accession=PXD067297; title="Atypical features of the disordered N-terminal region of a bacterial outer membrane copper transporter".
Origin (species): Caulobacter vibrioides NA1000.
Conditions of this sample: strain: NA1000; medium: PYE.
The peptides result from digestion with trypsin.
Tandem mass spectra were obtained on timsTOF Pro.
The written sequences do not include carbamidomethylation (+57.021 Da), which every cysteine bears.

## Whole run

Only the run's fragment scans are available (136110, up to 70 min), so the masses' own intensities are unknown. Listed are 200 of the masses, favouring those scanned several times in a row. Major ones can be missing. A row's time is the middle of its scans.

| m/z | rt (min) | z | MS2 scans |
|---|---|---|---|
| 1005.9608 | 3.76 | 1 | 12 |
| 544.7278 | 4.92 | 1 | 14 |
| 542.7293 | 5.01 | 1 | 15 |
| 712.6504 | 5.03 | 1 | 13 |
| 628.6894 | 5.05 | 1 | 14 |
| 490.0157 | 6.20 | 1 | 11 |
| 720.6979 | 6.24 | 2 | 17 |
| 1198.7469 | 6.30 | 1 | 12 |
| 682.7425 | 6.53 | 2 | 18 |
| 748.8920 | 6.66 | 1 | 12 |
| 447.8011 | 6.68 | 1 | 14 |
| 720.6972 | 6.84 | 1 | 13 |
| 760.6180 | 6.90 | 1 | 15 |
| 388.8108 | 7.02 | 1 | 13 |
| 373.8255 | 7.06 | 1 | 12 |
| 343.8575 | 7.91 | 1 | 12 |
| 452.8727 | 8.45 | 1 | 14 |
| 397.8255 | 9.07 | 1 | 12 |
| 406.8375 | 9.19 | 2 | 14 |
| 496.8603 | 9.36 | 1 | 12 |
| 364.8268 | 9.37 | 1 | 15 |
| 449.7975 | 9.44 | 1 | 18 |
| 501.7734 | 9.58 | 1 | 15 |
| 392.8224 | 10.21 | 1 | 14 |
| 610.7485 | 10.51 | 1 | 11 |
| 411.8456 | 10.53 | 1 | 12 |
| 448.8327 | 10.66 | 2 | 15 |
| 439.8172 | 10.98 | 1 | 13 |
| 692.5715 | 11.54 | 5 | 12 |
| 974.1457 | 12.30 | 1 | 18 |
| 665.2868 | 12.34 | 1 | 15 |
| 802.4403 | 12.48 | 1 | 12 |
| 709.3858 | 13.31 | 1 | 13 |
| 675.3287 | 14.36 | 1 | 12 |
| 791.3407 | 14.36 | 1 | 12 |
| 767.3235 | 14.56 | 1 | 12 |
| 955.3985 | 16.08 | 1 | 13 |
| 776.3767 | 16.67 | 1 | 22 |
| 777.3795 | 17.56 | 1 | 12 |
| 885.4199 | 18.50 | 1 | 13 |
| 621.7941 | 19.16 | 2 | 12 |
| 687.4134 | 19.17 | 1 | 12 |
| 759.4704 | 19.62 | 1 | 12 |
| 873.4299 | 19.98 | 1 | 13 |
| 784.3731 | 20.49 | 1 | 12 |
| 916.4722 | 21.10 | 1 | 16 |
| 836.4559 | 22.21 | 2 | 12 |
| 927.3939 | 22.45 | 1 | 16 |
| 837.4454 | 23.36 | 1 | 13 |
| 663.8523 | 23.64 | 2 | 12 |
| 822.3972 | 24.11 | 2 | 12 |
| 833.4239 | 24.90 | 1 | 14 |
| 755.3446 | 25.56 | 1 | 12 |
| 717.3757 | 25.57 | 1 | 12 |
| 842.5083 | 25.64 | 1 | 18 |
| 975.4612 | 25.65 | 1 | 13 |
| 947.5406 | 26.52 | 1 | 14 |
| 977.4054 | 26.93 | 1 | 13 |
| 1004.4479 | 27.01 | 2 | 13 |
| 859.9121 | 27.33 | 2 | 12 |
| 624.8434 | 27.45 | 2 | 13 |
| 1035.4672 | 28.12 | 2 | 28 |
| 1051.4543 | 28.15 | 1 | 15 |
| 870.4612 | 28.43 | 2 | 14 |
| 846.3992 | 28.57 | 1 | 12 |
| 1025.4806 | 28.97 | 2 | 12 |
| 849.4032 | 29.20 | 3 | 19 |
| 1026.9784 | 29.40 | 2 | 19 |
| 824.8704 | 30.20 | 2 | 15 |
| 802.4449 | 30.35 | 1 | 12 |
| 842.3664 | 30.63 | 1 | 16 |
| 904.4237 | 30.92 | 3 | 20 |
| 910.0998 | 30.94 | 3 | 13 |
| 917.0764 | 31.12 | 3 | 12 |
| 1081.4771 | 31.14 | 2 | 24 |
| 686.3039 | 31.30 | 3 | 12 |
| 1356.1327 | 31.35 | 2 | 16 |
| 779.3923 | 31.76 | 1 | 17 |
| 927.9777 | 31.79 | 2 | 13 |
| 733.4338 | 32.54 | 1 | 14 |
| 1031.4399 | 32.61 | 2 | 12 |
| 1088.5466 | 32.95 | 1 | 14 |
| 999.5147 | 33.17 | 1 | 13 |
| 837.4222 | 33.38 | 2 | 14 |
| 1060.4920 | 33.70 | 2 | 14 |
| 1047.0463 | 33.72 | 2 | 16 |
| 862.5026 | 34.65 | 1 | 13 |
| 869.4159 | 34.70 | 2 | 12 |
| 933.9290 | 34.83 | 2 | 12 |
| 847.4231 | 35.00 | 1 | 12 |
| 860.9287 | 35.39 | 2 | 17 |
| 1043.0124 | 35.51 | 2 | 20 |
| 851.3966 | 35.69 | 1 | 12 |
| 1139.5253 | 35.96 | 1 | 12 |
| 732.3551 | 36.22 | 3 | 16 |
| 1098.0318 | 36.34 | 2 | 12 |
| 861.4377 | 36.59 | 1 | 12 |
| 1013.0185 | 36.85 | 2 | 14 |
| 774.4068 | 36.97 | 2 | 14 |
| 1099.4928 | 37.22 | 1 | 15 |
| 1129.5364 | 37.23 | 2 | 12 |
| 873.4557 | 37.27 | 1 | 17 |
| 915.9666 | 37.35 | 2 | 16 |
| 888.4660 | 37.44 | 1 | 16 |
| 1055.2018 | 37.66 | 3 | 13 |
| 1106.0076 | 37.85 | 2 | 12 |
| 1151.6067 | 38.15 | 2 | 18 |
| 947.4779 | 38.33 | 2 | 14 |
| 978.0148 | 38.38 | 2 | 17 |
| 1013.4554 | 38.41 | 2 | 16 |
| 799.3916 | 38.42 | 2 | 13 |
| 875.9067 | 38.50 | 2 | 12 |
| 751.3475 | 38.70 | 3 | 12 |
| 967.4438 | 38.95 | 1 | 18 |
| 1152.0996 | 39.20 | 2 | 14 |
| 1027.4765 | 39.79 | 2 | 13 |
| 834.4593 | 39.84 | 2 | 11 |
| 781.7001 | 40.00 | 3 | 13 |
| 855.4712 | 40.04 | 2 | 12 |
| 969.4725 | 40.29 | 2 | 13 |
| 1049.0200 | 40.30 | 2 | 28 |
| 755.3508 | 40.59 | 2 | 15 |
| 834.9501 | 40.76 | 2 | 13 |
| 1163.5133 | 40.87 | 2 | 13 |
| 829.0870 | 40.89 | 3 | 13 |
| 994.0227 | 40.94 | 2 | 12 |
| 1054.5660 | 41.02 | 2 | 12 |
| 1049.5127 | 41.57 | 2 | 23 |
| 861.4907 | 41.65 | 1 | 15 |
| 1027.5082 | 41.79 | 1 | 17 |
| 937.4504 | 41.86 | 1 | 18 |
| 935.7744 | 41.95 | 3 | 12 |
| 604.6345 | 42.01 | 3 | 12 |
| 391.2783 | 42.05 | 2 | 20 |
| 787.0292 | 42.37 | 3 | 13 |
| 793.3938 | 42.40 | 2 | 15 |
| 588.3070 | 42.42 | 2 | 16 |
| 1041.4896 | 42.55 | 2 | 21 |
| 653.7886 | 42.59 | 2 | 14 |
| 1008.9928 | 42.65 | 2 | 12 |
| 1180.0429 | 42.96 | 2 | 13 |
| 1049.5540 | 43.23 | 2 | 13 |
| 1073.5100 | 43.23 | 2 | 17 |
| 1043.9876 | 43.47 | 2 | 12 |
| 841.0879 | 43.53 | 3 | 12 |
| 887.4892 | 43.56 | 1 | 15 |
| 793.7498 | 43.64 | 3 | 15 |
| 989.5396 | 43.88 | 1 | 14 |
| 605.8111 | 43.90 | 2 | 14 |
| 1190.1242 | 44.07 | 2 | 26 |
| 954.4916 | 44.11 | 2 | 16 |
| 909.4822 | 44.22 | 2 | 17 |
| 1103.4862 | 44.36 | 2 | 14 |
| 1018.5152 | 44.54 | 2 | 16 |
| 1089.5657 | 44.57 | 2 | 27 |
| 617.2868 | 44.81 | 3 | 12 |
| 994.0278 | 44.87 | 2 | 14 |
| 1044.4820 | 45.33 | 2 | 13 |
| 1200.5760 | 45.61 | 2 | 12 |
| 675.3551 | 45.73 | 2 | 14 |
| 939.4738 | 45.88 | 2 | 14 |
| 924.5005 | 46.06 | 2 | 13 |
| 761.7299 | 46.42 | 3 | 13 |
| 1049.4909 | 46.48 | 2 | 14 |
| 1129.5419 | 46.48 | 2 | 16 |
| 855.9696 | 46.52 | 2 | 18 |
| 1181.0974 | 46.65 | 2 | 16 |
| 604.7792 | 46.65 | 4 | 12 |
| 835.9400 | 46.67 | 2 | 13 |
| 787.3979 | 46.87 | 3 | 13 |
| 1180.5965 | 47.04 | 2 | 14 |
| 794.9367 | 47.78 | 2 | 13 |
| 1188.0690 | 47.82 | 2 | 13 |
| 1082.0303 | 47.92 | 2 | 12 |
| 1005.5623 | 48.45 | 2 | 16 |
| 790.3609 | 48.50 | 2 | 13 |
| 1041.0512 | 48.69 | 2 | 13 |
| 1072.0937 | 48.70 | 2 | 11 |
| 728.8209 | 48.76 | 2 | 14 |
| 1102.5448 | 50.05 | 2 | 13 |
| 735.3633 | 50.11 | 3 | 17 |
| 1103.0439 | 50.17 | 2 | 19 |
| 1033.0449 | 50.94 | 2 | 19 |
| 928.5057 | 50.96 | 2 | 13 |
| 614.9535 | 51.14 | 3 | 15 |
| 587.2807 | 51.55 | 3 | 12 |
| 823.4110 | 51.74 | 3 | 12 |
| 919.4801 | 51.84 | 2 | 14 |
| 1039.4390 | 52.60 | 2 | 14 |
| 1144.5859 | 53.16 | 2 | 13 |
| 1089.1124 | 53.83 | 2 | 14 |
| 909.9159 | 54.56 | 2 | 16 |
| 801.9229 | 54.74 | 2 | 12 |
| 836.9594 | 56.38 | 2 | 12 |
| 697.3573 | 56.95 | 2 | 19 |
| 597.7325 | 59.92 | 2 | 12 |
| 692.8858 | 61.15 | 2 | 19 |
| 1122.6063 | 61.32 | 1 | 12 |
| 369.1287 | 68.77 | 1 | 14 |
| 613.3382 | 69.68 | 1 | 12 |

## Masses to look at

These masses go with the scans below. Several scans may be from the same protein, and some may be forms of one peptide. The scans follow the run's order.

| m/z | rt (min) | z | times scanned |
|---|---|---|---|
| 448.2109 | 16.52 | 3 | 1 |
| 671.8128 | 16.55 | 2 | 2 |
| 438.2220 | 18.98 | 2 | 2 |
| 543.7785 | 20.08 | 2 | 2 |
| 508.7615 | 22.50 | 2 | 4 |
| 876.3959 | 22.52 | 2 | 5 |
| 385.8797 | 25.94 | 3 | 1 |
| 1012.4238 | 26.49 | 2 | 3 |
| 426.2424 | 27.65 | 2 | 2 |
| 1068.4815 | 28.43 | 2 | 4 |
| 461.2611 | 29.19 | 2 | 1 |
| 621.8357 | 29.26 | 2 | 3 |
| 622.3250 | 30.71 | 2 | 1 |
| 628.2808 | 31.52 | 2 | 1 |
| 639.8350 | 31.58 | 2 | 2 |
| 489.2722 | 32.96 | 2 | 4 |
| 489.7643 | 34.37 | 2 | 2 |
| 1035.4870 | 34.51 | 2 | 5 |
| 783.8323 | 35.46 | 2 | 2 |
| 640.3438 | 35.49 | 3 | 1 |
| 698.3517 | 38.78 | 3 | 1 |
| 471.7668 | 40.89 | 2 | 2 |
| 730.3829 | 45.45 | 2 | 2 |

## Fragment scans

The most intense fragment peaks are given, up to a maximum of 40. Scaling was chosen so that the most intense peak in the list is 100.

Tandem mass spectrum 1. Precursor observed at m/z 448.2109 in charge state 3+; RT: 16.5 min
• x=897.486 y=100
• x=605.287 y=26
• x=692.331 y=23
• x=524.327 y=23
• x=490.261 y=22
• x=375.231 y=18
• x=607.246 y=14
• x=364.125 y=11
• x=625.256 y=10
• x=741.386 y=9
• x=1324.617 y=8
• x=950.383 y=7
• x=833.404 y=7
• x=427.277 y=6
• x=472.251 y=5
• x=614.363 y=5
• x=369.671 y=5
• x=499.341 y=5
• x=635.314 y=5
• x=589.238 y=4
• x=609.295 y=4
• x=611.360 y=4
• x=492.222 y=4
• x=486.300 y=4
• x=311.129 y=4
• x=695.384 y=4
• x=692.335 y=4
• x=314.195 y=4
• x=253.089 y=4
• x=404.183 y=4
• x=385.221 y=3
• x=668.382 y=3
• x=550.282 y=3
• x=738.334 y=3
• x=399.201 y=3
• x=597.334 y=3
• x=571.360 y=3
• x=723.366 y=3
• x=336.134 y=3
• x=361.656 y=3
Peak annotations: y3 = 375.23; y4 = 490.26; y5 = 605.29; y7 = 833.40; b5 = 625.26; b6 = 738.33; b6^2+ = 369.67; y4-18 = 472.25; b3-18 = 364.13; b4-18 = 492.22; b5-18 = 607.25; b8-18 = 950.38
Likeliest peptide: EDHKDLDDSIR (prob. 99%)

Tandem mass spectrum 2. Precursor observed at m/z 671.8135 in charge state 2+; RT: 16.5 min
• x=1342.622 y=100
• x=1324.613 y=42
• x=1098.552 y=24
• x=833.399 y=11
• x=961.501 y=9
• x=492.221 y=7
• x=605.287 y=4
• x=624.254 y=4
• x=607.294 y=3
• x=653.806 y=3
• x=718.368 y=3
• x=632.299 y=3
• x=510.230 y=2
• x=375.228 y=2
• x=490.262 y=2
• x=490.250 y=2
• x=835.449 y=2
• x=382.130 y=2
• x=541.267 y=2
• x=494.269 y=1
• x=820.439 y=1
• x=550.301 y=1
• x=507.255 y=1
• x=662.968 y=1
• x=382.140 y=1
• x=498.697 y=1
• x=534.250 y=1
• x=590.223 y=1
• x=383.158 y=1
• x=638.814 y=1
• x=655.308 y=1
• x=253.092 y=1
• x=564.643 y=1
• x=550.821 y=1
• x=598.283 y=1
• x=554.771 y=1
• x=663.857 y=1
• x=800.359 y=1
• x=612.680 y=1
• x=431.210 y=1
Same neutral mass as scan 1, in a different charge state and at about the same time. Recurring here: scan 1's y4, y5 and y7.
Peak annotations: y4 = 490.26; y5 = 605.29; y6 = 718.37; y7 = 833.40; y8 = 961.50; y9 = 1098.55; y10^2+ = 607.29; b3 = 382.14; b4 = 510.23; y9-17^2+ = 541.27; y10-18^2+ = 598.28; b4-18 = 492.22; prec = 1342.62; HKDL internal = 494.27
Likeliest peptide: EDHKDLDDSIR (prob. 99%)

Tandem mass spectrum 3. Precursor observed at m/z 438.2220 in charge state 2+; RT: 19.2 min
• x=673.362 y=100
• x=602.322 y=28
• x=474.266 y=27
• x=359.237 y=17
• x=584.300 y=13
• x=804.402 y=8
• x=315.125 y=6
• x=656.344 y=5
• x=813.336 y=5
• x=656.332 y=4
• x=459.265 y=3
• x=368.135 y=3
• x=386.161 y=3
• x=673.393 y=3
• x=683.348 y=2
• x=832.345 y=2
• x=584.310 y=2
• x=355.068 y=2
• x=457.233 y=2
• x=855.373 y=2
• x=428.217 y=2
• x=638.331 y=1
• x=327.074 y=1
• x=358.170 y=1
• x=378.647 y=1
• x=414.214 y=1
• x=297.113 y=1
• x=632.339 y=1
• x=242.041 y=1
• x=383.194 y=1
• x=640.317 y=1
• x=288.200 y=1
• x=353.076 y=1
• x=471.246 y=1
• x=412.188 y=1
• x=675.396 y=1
Peak annotations: y2 = 288.20; y3 = 359.24; y4 = 474.27; y5 = 602.32; y6 = 673.36; y7 = 804.40; y4-17 = 457.23; y5-18 = 584.31; y6-17 = 656.33
Likeliest peptide: AMAQDALR (prob. 99%)

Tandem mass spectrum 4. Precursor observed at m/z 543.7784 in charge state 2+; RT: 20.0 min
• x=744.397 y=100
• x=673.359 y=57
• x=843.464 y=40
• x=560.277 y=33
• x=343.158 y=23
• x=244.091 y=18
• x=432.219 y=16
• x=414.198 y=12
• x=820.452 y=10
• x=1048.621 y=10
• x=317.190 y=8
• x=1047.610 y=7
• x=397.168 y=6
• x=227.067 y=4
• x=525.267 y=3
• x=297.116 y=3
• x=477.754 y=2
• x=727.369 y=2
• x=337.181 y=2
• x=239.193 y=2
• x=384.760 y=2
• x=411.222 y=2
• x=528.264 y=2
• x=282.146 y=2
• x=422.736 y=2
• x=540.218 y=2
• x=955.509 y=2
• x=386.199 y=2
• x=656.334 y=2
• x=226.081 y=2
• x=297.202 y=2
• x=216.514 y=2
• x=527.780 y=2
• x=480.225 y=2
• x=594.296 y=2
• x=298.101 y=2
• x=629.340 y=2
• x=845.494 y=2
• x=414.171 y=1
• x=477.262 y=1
Peak annotations: y3 = 317.19; y4 = 432.22; y5 = 560.28; y6 = 673.36; y6^2+ = 337.18; y7 = 744.40; y8 = 843.46; b2 = 244.09; b3 = 343.16; b4 = 414.20; y6-17 = 656.33; y7-17 = 727.37; y9-18^2+ = 477.26; y9-17^2+ = 477.75; b2-18 = 226.08; b2-17 = 227.07; b4-17 = 397.17; a4 = 386.20
Likeliest peptide: DQVAIQDAAR (prob. 99%)

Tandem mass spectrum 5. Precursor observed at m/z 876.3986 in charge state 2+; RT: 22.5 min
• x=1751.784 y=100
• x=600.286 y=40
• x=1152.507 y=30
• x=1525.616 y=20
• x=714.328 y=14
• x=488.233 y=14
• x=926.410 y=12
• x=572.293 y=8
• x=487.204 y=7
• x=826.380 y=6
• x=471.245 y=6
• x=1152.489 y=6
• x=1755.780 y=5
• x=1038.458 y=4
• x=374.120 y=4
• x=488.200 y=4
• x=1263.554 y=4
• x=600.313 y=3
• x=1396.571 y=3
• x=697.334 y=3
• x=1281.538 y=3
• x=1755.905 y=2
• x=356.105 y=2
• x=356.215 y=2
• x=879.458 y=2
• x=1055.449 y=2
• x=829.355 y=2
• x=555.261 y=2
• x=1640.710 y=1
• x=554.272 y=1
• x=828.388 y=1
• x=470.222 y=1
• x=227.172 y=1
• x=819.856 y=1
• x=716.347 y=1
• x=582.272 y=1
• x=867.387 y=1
Peak annotations: y4 = 488.23; y6 = 714.33; y7 = 829.36; y8 = 926.41; y9 = 1055.45; y10 = 1152.51; y11 = 1281.54; y12 = 1396.57; y13 = 1525.62; y14^2+ = 819.86; b2 = 227.17; b3 = 356.22; b4 = 471.25; b5 = 600.29; b6 = 697.33; b7 = 826.38; b9 = 1038.46; y4-18 = 470.22; y11-18 = 1263.55; b5-18 = 582.27; a5 = 572.29; prec-18^2+ = 867.39; prec = 1751.78; EDE-18 internal = 356.11; EDE internal = 374.12; IEDE internal = 487.20
Likeliest peptide: IIEDEPEPDPEPEDK (prob. 99%)

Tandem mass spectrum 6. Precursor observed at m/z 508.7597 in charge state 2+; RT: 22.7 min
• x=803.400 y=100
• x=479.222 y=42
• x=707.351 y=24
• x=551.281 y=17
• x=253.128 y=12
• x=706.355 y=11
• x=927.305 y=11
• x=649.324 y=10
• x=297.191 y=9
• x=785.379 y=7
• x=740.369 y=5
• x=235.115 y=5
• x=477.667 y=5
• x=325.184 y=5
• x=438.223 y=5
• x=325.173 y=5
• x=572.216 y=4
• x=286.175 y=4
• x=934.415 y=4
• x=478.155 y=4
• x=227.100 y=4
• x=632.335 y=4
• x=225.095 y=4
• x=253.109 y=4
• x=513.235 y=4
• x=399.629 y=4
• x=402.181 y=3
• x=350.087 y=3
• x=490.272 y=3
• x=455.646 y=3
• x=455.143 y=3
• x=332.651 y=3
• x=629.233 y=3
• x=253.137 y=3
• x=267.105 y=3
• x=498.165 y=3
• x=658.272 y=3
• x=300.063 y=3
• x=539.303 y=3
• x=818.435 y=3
Peak annotations: y2 = 253.13; y4 = 479.22; y6 = 649.32; y6^2+ = 325.17; y7 = 706.36; y8 = 803.40; y8-18 = 785.38; PE internal = 227.10; PGGL internal = 325.18; PGGLPE internal = 551.28
Likeliest peptide: AAAPGGLPEPH (prob. 99%)

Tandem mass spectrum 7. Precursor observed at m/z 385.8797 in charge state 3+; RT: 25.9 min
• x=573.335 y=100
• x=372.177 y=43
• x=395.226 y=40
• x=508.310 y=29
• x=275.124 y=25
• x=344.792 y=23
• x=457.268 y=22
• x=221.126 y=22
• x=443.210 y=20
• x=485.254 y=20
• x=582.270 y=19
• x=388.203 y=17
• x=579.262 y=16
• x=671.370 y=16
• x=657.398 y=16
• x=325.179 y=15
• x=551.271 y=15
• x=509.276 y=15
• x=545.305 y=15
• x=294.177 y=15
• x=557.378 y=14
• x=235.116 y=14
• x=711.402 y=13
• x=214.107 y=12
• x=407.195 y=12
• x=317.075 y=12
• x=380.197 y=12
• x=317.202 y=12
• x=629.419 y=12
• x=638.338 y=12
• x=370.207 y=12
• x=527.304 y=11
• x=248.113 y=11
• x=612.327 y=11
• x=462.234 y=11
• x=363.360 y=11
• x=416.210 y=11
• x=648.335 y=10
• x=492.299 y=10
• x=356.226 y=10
Peak annotations: y2 = 294.18; y3 = 395.23; y4 = 508.31; y5 = 671.37; b2 = 235.12; b3 = 372.18; b4 = 485.25; b5 = 648.34; prec-17^3+ = 380.20; HHL internal = 388.20; HHLY internal = 551.27
Likeliest peptide: PHHLYITFK (prob. 99%)

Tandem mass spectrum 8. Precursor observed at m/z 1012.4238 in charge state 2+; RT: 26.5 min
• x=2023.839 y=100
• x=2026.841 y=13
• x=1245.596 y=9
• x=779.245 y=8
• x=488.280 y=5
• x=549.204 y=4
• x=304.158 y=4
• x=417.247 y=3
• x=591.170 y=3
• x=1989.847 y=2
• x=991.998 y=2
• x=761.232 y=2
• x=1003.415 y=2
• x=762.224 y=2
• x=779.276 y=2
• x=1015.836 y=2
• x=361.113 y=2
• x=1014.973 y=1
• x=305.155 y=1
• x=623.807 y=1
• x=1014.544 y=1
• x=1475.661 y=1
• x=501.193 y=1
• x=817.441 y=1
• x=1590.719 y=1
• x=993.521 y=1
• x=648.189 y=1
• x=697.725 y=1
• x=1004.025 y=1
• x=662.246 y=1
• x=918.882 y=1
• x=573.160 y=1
Peak annotations: y2 = 304.16; y3 = 417.25; y4 = 488.28; y7 = 817.44; y11 = 1245.60; y13 = 1475.66; b5 = 549.20; b7 = 779.25; b7-18 = 761.23; b7-17 = 762.22; prec-18^2+ = 1003.42; prec = 2023.84
Likeliest peptide: TSMNDDDPSEDTDIAIER (prob. 90%)

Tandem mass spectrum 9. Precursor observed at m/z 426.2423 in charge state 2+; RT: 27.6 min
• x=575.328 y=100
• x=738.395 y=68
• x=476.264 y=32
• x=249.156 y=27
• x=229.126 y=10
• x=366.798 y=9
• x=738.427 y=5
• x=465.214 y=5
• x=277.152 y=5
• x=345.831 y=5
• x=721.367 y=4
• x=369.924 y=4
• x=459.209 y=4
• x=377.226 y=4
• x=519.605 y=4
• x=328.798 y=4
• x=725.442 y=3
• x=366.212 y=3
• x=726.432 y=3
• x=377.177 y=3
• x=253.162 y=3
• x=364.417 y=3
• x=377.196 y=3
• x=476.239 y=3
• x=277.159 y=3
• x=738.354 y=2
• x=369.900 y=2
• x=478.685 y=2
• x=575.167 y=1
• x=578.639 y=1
Peak annotations: y3 = 377.20; y4 = 476.26; y5 = 575.33; y6 = 738.40; b2 = 277.15; y2-17 = 229.13; y6-17 = 721.37; a2 = 249.16
Likeliest peptide: IYVVMAR (prob. 98%)

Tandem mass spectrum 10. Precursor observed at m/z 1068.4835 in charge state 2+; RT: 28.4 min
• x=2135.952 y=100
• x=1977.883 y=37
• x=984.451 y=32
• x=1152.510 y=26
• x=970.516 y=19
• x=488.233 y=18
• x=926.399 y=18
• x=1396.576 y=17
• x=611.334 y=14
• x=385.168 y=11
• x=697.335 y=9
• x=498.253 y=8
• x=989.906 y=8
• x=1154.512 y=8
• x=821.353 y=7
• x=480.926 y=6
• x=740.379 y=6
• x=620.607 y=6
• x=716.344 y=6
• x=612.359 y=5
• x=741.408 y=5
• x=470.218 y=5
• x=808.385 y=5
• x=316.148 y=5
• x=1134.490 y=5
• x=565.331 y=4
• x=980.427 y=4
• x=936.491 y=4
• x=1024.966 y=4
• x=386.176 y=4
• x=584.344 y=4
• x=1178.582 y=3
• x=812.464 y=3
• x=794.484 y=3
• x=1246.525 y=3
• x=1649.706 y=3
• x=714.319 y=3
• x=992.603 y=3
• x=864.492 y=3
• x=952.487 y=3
Compared with scan 5, this peptide measures about 384.17 Da heavier. The peaks in common include that scan's y4, y6, y8, y10 and y12. Moved by the same mass: scan 5's b2 to 611.33 (b6 here), b3 to 740.38 (b7 here), b5 to 984.45 (b9 here).
Peak annotations: y4 = 488.23; y6 = 714.32; y8 = 926.40; y10 = 1152.51; y12 = 1396.58; y17 = 1977.88; y18^2+ = 1024.97; b4 = 385.17; b5 = 498.25; b6 = 611.33; b7 = 740.38; b9 = 984.45; y4-18 = 470.22; y10-18 = 1134.49; y17-18^2+ = 980.43; prec = 2135.95; PEIIED internal = 697.34
Likeliest peptide: SAPEIIEDEPEPDPEPEDK (prob. 99%)

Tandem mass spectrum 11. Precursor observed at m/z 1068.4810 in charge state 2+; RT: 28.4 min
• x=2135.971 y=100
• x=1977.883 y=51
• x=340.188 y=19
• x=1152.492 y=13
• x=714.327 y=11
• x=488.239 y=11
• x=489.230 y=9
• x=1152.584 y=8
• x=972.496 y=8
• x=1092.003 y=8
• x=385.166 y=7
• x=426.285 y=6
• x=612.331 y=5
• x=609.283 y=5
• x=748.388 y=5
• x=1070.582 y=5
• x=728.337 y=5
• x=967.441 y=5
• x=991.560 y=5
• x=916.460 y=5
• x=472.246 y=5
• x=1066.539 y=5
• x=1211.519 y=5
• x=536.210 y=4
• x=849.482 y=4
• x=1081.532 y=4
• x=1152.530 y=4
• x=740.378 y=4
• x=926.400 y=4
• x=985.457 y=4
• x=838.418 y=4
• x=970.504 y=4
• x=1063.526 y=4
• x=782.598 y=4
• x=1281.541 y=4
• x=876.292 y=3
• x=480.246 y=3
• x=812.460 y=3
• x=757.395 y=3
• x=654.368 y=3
The same precursor as scan 10 and at about the same time. Recurring here: that scan's b4, b7, y4, y6, y8, y10 and y17.
Peak annotations: y4 = 488.24; y6 = 714.33; y8 = 926.40; y10 = 1152.49; y11 = 1281.54; y17 = 1977.88; b4 = 385.17; b7 = 740.38; b5-18 = 480.25
Likeliest peptide: SAPEIIEDEPEPDPEPEDK (prob. 90%)

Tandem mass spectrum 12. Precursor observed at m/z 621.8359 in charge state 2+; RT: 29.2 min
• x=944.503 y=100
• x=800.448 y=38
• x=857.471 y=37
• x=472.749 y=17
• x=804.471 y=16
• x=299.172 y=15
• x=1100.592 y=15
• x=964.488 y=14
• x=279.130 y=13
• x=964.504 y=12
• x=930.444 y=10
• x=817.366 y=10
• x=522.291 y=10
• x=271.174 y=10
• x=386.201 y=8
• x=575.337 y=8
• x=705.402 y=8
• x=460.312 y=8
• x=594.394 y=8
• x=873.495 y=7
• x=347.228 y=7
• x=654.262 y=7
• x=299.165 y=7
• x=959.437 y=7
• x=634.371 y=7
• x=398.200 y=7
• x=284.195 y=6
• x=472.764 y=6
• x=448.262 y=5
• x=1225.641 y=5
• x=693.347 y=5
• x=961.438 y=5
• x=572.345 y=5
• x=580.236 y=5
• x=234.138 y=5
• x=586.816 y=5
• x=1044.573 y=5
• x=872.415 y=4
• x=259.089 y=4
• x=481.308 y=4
Peak annotations: y3 = 347.23; y4 = 460.31; y5 = 575.34; y7 = 800.45; y8 = 857.47; y9 = 944.50; y9^2+ = 472.75; y10^2+ = 522.29; y11 = 1100.59; b4 = 299.17; b5 = 386.20; a4 = 271.17
Likeliest peptide: AAGVSGPQDLLSK (prob. 99%)

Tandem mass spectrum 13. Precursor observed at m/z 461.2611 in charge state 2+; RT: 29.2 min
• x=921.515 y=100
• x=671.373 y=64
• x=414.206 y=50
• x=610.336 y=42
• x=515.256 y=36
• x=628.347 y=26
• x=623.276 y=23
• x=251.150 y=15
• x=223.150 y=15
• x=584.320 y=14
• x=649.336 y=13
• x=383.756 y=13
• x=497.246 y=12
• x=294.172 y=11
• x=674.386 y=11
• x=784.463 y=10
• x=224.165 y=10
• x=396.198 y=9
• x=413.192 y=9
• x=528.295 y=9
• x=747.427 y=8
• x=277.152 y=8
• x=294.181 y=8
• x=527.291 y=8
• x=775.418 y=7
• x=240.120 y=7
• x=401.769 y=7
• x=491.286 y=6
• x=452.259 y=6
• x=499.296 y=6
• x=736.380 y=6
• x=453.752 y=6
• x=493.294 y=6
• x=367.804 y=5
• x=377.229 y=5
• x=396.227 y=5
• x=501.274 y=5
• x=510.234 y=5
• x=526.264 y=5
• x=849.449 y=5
Compared with scan 7, this peptide measures about 234.11 Da lighter. The peaks in common include scan 7's y2 and y5. Shifted by that mass: scan 7's b4 to 251.15 (b2 here).
Peak annotations: y2 = 294.18; y5 = 671.37; y6 = 784.46; b2 = 251.15; b3 = 414.21; b4 = 527.29; b5 = 628.35; b6 = 775.42; y2-17 = 277.15; y4-17 = 491.29; b3-18 = 396.20; b5-18 = 610.34; prec-18^2+ = 452.26; prec = 921.52
Likeliest peptide: HLYITFK (prob. 99%)

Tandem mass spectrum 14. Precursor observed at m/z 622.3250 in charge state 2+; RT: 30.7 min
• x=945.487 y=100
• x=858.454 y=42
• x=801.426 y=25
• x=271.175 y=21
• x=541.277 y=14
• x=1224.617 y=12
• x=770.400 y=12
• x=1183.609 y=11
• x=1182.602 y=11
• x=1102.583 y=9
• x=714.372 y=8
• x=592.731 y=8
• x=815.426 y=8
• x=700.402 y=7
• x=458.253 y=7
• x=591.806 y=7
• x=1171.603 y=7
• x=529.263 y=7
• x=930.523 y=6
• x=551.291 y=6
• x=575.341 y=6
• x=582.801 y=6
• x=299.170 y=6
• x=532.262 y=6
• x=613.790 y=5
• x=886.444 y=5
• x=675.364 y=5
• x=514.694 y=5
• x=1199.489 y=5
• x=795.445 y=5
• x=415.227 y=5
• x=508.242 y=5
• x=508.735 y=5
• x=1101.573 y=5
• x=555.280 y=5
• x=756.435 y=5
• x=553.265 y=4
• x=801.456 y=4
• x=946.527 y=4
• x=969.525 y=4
Compared with scan 12, the neutral mass is about 0.98 Da heavier. Shared peaks include scan 12's b4 and y5. Shifted by that mass: that scan's y7 to 801.43, y8 to 858.45, y9 to 945.49, y11 to 1101.57.
Peak annotations: y5 = 575.34; y7 = 801.43; y8 = 858.45; y9 = 945.49; y11 = 1101.57; y11^2+ = 551.29; b4 = 299.17; a4 = 271.18
Likeliest peptide: AAGVSGPQ(+0.98)DLLSK (prob. 80%)

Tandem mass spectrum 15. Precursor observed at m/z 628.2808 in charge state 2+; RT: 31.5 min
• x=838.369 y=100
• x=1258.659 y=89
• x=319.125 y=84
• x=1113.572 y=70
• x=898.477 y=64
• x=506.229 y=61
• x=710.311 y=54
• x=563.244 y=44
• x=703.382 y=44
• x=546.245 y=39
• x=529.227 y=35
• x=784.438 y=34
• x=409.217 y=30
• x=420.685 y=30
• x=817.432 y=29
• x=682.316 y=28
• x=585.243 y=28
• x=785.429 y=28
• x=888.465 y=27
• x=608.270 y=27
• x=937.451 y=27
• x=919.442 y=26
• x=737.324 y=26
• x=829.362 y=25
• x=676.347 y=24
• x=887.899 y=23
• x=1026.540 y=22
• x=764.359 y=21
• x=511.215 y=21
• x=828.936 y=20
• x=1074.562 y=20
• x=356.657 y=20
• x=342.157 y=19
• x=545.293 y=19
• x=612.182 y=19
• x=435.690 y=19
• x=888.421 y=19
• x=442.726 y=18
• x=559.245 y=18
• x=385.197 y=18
Peak annotations: y3 = 319.13; y5 = 546.25; b5 = 506.23; b6 = 563.24; b7 = 710.31; b8 = 838.37; b9 = 937.45; y5-17 = 529.23; b9-18 = 919.44; a7 = 682.32
Likeliest peptide: FATDAGFQVAND (prob. 70%)

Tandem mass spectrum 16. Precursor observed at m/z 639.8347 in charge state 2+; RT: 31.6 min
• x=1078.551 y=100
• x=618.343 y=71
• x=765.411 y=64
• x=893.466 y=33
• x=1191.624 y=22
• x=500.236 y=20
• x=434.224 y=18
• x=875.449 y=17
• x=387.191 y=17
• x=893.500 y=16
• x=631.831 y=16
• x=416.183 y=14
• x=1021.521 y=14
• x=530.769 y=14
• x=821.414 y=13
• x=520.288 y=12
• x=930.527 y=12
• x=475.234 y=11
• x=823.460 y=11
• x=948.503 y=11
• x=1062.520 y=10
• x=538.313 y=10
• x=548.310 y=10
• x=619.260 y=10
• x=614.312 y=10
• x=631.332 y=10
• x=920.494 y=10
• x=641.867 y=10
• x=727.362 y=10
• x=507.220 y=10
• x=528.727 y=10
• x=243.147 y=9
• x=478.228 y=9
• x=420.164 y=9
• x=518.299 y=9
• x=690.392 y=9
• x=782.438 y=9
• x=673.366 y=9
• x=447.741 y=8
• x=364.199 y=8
Peak annotations: y4 = 434.22; y6 = 618.34; y7 = 765.41; y8 = 893.47; y10 = 1021.52; y11 = 1078.55; y12 = 1191.62; y8-18 = 875.45; y11-18^2+ = 530.77; prec-17^2+ = 631.33
Likeliest peptide: SLGGAQFALDTAK (prob. 99%)

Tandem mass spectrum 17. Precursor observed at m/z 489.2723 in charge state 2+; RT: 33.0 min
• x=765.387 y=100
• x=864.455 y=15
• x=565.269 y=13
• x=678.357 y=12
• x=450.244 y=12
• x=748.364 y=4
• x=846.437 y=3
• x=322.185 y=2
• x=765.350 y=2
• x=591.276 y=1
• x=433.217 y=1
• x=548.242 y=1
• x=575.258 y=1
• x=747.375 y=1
Peak annotations: y2 = 322.19; y3 = 450.24; y4 = 565.27; y5 = 678.36; y6 = 765.39; y7 = 864.46; y3-17 = 433.22; y4-17 = 548.24; y6-18 = 747.38; y6-17 = 748.36; y7-18 = 846.44
Likeliest peptide: IVSLDQFR (prob. 99%)

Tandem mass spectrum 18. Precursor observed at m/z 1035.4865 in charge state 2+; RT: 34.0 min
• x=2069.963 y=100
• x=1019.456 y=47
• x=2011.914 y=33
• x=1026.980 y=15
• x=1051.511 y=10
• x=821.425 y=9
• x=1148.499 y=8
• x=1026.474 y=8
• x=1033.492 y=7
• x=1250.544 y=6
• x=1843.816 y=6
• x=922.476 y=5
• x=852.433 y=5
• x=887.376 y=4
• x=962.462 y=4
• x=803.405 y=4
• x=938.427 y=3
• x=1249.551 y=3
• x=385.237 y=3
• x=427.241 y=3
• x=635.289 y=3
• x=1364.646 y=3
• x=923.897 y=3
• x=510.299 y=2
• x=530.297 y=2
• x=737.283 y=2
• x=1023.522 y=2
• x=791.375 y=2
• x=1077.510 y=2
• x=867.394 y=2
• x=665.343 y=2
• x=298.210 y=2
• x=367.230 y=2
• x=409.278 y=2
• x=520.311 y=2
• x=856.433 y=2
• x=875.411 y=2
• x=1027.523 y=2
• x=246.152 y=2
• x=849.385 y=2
Peak annotations: y11 = 1019.46; y12 = 1148.50; y13 = 1249.55; y18 = 1843.82; b3 = 298.21; b4 = 385.24; b7 = 821.43; b8 = 922.48; b9 = 1051.51; b4-18 = 367.23; b5-18 = 530.30; b7-18 = 803.41; b9-18 = 1033.49; a9 = 1023.52; prec-18^2+ = 1026.47; prec-17^2+ = 1026.98; prec = 2069.96
Likeliest peptide: LIASYCLTEPGSGSDAAAMR (prob. 90%)

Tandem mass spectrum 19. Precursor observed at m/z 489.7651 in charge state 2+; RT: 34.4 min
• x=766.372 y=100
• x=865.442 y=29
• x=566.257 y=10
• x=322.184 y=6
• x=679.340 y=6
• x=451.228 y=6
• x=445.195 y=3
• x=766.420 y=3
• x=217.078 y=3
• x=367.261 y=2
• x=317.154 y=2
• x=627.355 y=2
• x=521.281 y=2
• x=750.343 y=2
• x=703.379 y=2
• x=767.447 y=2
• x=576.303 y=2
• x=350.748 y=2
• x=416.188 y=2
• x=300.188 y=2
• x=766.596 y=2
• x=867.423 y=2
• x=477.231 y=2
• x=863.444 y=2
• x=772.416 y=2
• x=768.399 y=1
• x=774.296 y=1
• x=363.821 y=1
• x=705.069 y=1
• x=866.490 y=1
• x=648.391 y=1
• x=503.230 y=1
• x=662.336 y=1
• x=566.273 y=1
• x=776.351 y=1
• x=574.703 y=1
Compared with scan 17, this peptide measures about 0.99 Da heavier. The peaks in common include that scan's y2. Moved by the same mass: scan 17's y3 to 451.23, y4 to 566.26, y5 to 679.34, y6 to 766.37, y7 to 865.44.
Peak annotations: y2 = 322.18; y3 = 451.23; y4 = 566.26; y5 = 679.34; y6 = 766.37; y7 = 865.44; b3 = 300.19; SLDQ(+0.98) internal = 445.20
Likeliest peptide: IVSLDQ(+0.98)FR (prob. 99%)

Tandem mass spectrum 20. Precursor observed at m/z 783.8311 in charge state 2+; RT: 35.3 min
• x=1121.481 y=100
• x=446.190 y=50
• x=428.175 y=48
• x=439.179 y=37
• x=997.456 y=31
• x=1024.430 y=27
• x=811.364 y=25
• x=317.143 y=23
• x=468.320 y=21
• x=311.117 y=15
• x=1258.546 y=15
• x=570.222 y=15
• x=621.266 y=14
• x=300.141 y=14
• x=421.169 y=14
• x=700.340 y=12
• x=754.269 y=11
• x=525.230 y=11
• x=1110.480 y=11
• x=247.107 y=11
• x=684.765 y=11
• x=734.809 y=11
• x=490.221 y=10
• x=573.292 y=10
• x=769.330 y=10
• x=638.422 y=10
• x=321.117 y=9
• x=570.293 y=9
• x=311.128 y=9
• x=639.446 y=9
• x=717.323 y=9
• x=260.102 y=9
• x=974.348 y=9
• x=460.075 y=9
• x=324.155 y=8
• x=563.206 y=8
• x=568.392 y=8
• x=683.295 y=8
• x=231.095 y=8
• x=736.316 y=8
Peak annotations: y2 = 311.13; y3 = 439.18; y4 = 570.22; y5 = 683.30; y8 = 1024.43; y9 = 1121.48; b3 = 317.14; b4 = 446.19; b7 = 769.33; b9 = 997.46; y3-18 = 421.17; b4-18 = 428.18; b5-18 = 525.23; b10-18 = 1110.48; TE internal = 231.10; EPP internal = 324.16
Likeliest peptide: SQTEPPEDLMQYE (prob. 99%)

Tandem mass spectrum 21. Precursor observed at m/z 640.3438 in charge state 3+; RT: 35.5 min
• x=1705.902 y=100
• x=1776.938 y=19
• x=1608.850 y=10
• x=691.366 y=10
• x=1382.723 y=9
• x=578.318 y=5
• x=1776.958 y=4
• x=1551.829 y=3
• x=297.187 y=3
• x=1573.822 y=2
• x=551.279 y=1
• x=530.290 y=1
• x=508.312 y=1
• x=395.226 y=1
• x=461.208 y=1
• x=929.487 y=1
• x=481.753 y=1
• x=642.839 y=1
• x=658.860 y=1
Relative to scan 6, this peptide measures about 902.50 Da heavier. Moved by the same mass: that scan's y6 to 1551.83 (y13 here), y7 to 1608.85 (y14 here), y8 to 1705.90 (y15 here).
Peak annotations: y3 = 395.23; y4 = 508.31; y9^2+ = 578.32; y10^2+ = 642.84; y11^2+ = 691.37; y13 = 1551.83; y14 = 1608.85; y15 = 1705.90; y16 = 1776.94; PGGLPE internal = 551.28
Likeliest peptide: AAAPGGLPEPHHLYITFK (prob. 99%)

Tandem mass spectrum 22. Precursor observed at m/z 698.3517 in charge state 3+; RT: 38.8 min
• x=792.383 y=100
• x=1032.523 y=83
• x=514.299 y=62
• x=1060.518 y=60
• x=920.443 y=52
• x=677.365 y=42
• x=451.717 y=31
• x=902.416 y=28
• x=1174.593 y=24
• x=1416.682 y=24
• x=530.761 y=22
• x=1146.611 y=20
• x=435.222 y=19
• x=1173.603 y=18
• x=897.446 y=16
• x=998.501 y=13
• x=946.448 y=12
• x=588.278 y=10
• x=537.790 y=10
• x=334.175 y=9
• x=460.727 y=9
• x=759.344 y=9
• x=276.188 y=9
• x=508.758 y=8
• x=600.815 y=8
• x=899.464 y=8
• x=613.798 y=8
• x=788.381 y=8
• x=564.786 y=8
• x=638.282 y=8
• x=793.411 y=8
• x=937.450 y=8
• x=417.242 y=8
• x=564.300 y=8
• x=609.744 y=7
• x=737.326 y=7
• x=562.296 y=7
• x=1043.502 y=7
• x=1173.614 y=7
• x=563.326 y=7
Peak annotations: y3 = 417.24; y4 = 514.30; y6 = 792.38; y7 = 920.44; y7^2+ = 460.73; b5 = 563.33; b7 = 677.37; b9 = 897.45; b10 = 1060.52; b10^2+ = 530.76; b11 = 1173.60; b13 = 1416.68; y7-18^2+ = 451.72; y8-17^2+ = 508.76; y16-17^2+ = 946.45; b10-17 = 1043.50; a10 = 1032.52; GYL internal = 334.18
Likeliest peptide: ALQLHGGYGYLQDYPLER (prob. 99%)

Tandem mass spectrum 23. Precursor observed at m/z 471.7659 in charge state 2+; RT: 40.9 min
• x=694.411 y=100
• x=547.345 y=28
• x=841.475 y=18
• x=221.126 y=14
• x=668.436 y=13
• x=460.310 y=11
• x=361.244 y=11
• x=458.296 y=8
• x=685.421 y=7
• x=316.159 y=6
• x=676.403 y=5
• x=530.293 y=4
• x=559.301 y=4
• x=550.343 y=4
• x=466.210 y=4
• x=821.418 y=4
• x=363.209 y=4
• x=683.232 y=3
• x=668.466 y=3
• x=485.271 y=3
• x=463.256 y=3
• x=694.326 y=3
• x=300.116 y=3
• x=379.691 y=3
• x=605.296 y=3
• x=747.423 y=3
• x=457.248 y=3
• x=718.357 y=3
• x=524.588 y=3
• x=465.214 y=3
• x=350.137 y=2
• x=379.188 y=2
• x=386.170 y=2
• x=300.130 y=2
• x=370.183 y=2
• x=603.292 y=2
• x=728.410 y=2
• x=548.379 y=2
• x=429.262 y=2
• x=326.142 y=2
Peak annotations: y3 = 361.24; y4 = 460.31; y5 = 547.35; y6 = 694.41; y7 = 841.48; y6-18 = 676.40; b4-18 = 465.21; a2 = 221.13; prec-17^2+ = 463.26
Likeliest peptide: TFFSVTLK (prob. 99%)

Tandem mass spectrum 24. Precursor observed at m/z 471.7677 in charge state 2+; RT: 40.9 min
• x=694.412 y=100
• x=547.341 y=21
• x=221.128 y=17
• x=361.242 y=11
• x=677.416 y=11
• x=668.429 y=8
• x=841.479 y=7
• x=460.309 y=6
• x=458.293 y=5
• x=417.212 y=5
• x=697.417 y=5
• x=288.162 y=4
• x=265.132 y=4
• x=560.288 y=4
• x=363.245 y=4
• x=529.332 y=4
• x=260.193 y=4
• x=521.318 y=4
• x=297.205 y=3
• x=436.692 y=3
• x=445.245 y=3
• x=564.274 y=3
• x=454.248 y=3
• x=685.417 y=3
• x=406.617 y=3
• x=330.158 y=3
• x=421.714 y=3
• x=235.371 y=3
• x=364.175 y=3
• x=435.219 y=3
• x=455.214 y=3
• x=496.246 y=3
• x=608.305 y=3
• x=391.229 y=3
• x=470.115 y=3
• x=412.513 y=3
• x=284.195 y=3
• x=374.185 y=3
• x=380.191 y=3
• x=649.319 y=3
Same precursor as scan 23 and at about the same time. Recurring here: scan 23's y3, y4, y5, y6 and y7.
Peak annotations: y2 = 260.19; y3 = 361.24; y4 = 460.31; y5 = 547.34; y6 = 694.41; y7 = 841.48; y5-18 = 529.33; b5-18 = 564.27; a2 = 221.13; FSVT internal = 435.22
Likeliest peptide: TFFSVTLK (prob. 99%)

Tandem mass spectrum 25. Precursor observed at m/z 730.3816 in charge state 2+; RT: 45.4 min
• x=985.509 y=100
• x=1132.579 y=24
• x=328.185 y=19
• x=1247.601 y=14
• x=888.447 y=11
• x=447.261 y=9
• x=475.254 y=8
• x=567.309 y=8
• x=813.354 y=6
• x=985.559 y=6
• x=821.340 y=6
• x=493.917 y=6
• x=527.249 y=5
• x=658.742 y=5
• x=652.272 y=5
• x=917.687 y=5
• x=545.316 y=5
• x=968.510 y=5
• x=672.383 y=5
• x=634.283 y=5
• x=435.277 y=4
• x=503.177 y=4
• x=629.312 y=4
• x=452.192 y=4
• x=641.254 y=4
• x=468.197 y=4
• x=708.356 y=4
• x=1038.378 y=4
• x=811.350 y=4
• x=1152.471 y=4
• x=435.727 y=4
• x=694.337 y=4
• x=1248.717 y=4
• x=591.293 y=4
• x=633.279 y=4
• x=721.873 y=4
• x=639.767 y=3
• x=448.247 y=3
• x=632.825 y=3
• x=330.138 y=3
Peak annotations: y6 = 672.38; y8 = 888.45; y9 = 985.51; y10 = 1132.58; y11 = 1247.60; b3 = 328.19; b4 = 475.25; y8-18^2+ = 435.73; a4 = 447.26; prec-17^2+ = 721.87
Likeliest peptide: IVDFPDTPVAVMR (prob. 90%)

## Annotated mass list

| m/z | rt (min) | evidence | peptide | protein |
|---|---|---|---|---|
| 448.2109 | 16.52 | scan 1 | EDHKDLDDSIR | Conserved coiled-coil domain protein (A0A0H3CBH5) |
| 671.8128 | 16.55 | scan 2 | EDHKDLDDSIR | Conserved coiled-coil domain protein (A0A0H3CBH5) |
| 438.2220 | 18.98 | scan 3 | AMAQDALR | sspB |
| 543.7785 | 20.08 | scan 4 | DQVAIQDAAR | Acyl-CoA dehydrogenase, short-chain specific (A0A0H3C6G8) |
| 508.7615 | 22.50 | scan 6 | AAAPGGLPEPH | sspB |
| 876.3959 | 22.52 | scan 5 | IIEDEPEPDPEPEDK | sspB |
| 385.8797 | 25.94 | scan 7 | PHHLYITFK | sspB |
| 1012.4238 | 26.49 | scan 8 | TSMNDDDPSEDTDIAIER | Conserved coiled-coil domain protein (A0A0H3CBH5) |
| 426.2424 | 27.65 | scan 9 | IYVVMAR | Acyl-CoA dehydrogenase, short-chain specific (A0A0H3C6G8) |
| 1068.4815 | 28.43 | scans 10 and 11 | SAPEIIEDEPEPDPEPEDK | sspB |
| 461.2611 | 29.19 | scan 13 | HLYITFK | sspB |
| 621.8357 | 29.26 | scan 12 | AAGVSGPQDLLSK | sspB |
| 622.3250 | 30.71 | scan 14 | AAGVSGPQ(+0.98)DLLSK (uncertain) | sspB, if the peptide is right |
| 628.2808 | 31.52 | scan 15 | FATDAGFQVAND (uncertain) | Acyl-CoA dehydrogenase, short-chain specific (A0A0H3C6G8), if the peptide is right |
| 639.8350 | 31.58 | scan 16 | SLGGAQFALDTAK | Acyl-CoA dehydrogenase, short-chain specific (A0A0H3C6G8) |
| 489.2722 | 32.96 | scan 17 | IVSLDQFR | sspB |
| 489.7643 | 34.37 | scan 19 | IVSLDQ(+0.98)FR | sspB |
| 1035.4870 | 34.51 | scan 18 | LIASYCLTEPGSGSDAAAMR | Acyl-CoA dehydrogenase, short-chain specific (A0A0H3C6G8) |
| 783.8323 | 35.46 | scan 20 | SQTEPPEDLMQYE | sspB |
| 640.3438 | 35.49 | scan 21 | AAAPGGLPEPHHLYITFK | sspB |
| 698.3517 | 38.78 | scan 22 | ALQLHGGYGYLQDYPLER | Acyl-CoA dehydrogenase, short-chain specific (A0A0H3C6G8) |
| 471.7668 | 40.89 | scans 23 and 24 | TFFSVTLK | sspB |
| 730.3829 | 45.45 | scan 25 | IVDFPDTPVAVMR | AraC-family transcriptional regulator (A0A0H3CCK2) |

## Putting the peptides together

- Scans 1, 2 and 8: 2 peptides of Conserved coiled-coil domain protein (CCNA_03397, A0A0H3CBH5). These scans cover residues 2-19 and 26-36 of its 76 residues.
- Scans 3, 5, 6, 7, 10, 11, 12, 13, 17, 19, 20, 21, 23 and 24: 11 peptides of Adapter for ClpXP proteolysis of tmRNA-tagged proteins SspB (sspB, A0A0H3C8F2). These scans cover residues 2-22, 32-49, 52-64, 85-92, 122-140 and 153-160 of its 162 residues. Scan 14 may belong here too.
- Scans 4, 9, 16, 18 and 22: 5 peptides of Acyl-CoA dehydrogenase, short-chain specific (CCNA_01412, A0A0H3C6G8). These scans cover residues 10-19, 120-139, 166-172, 250-262 and 335-352 of its 381 residues. Scan 15 may belong here too.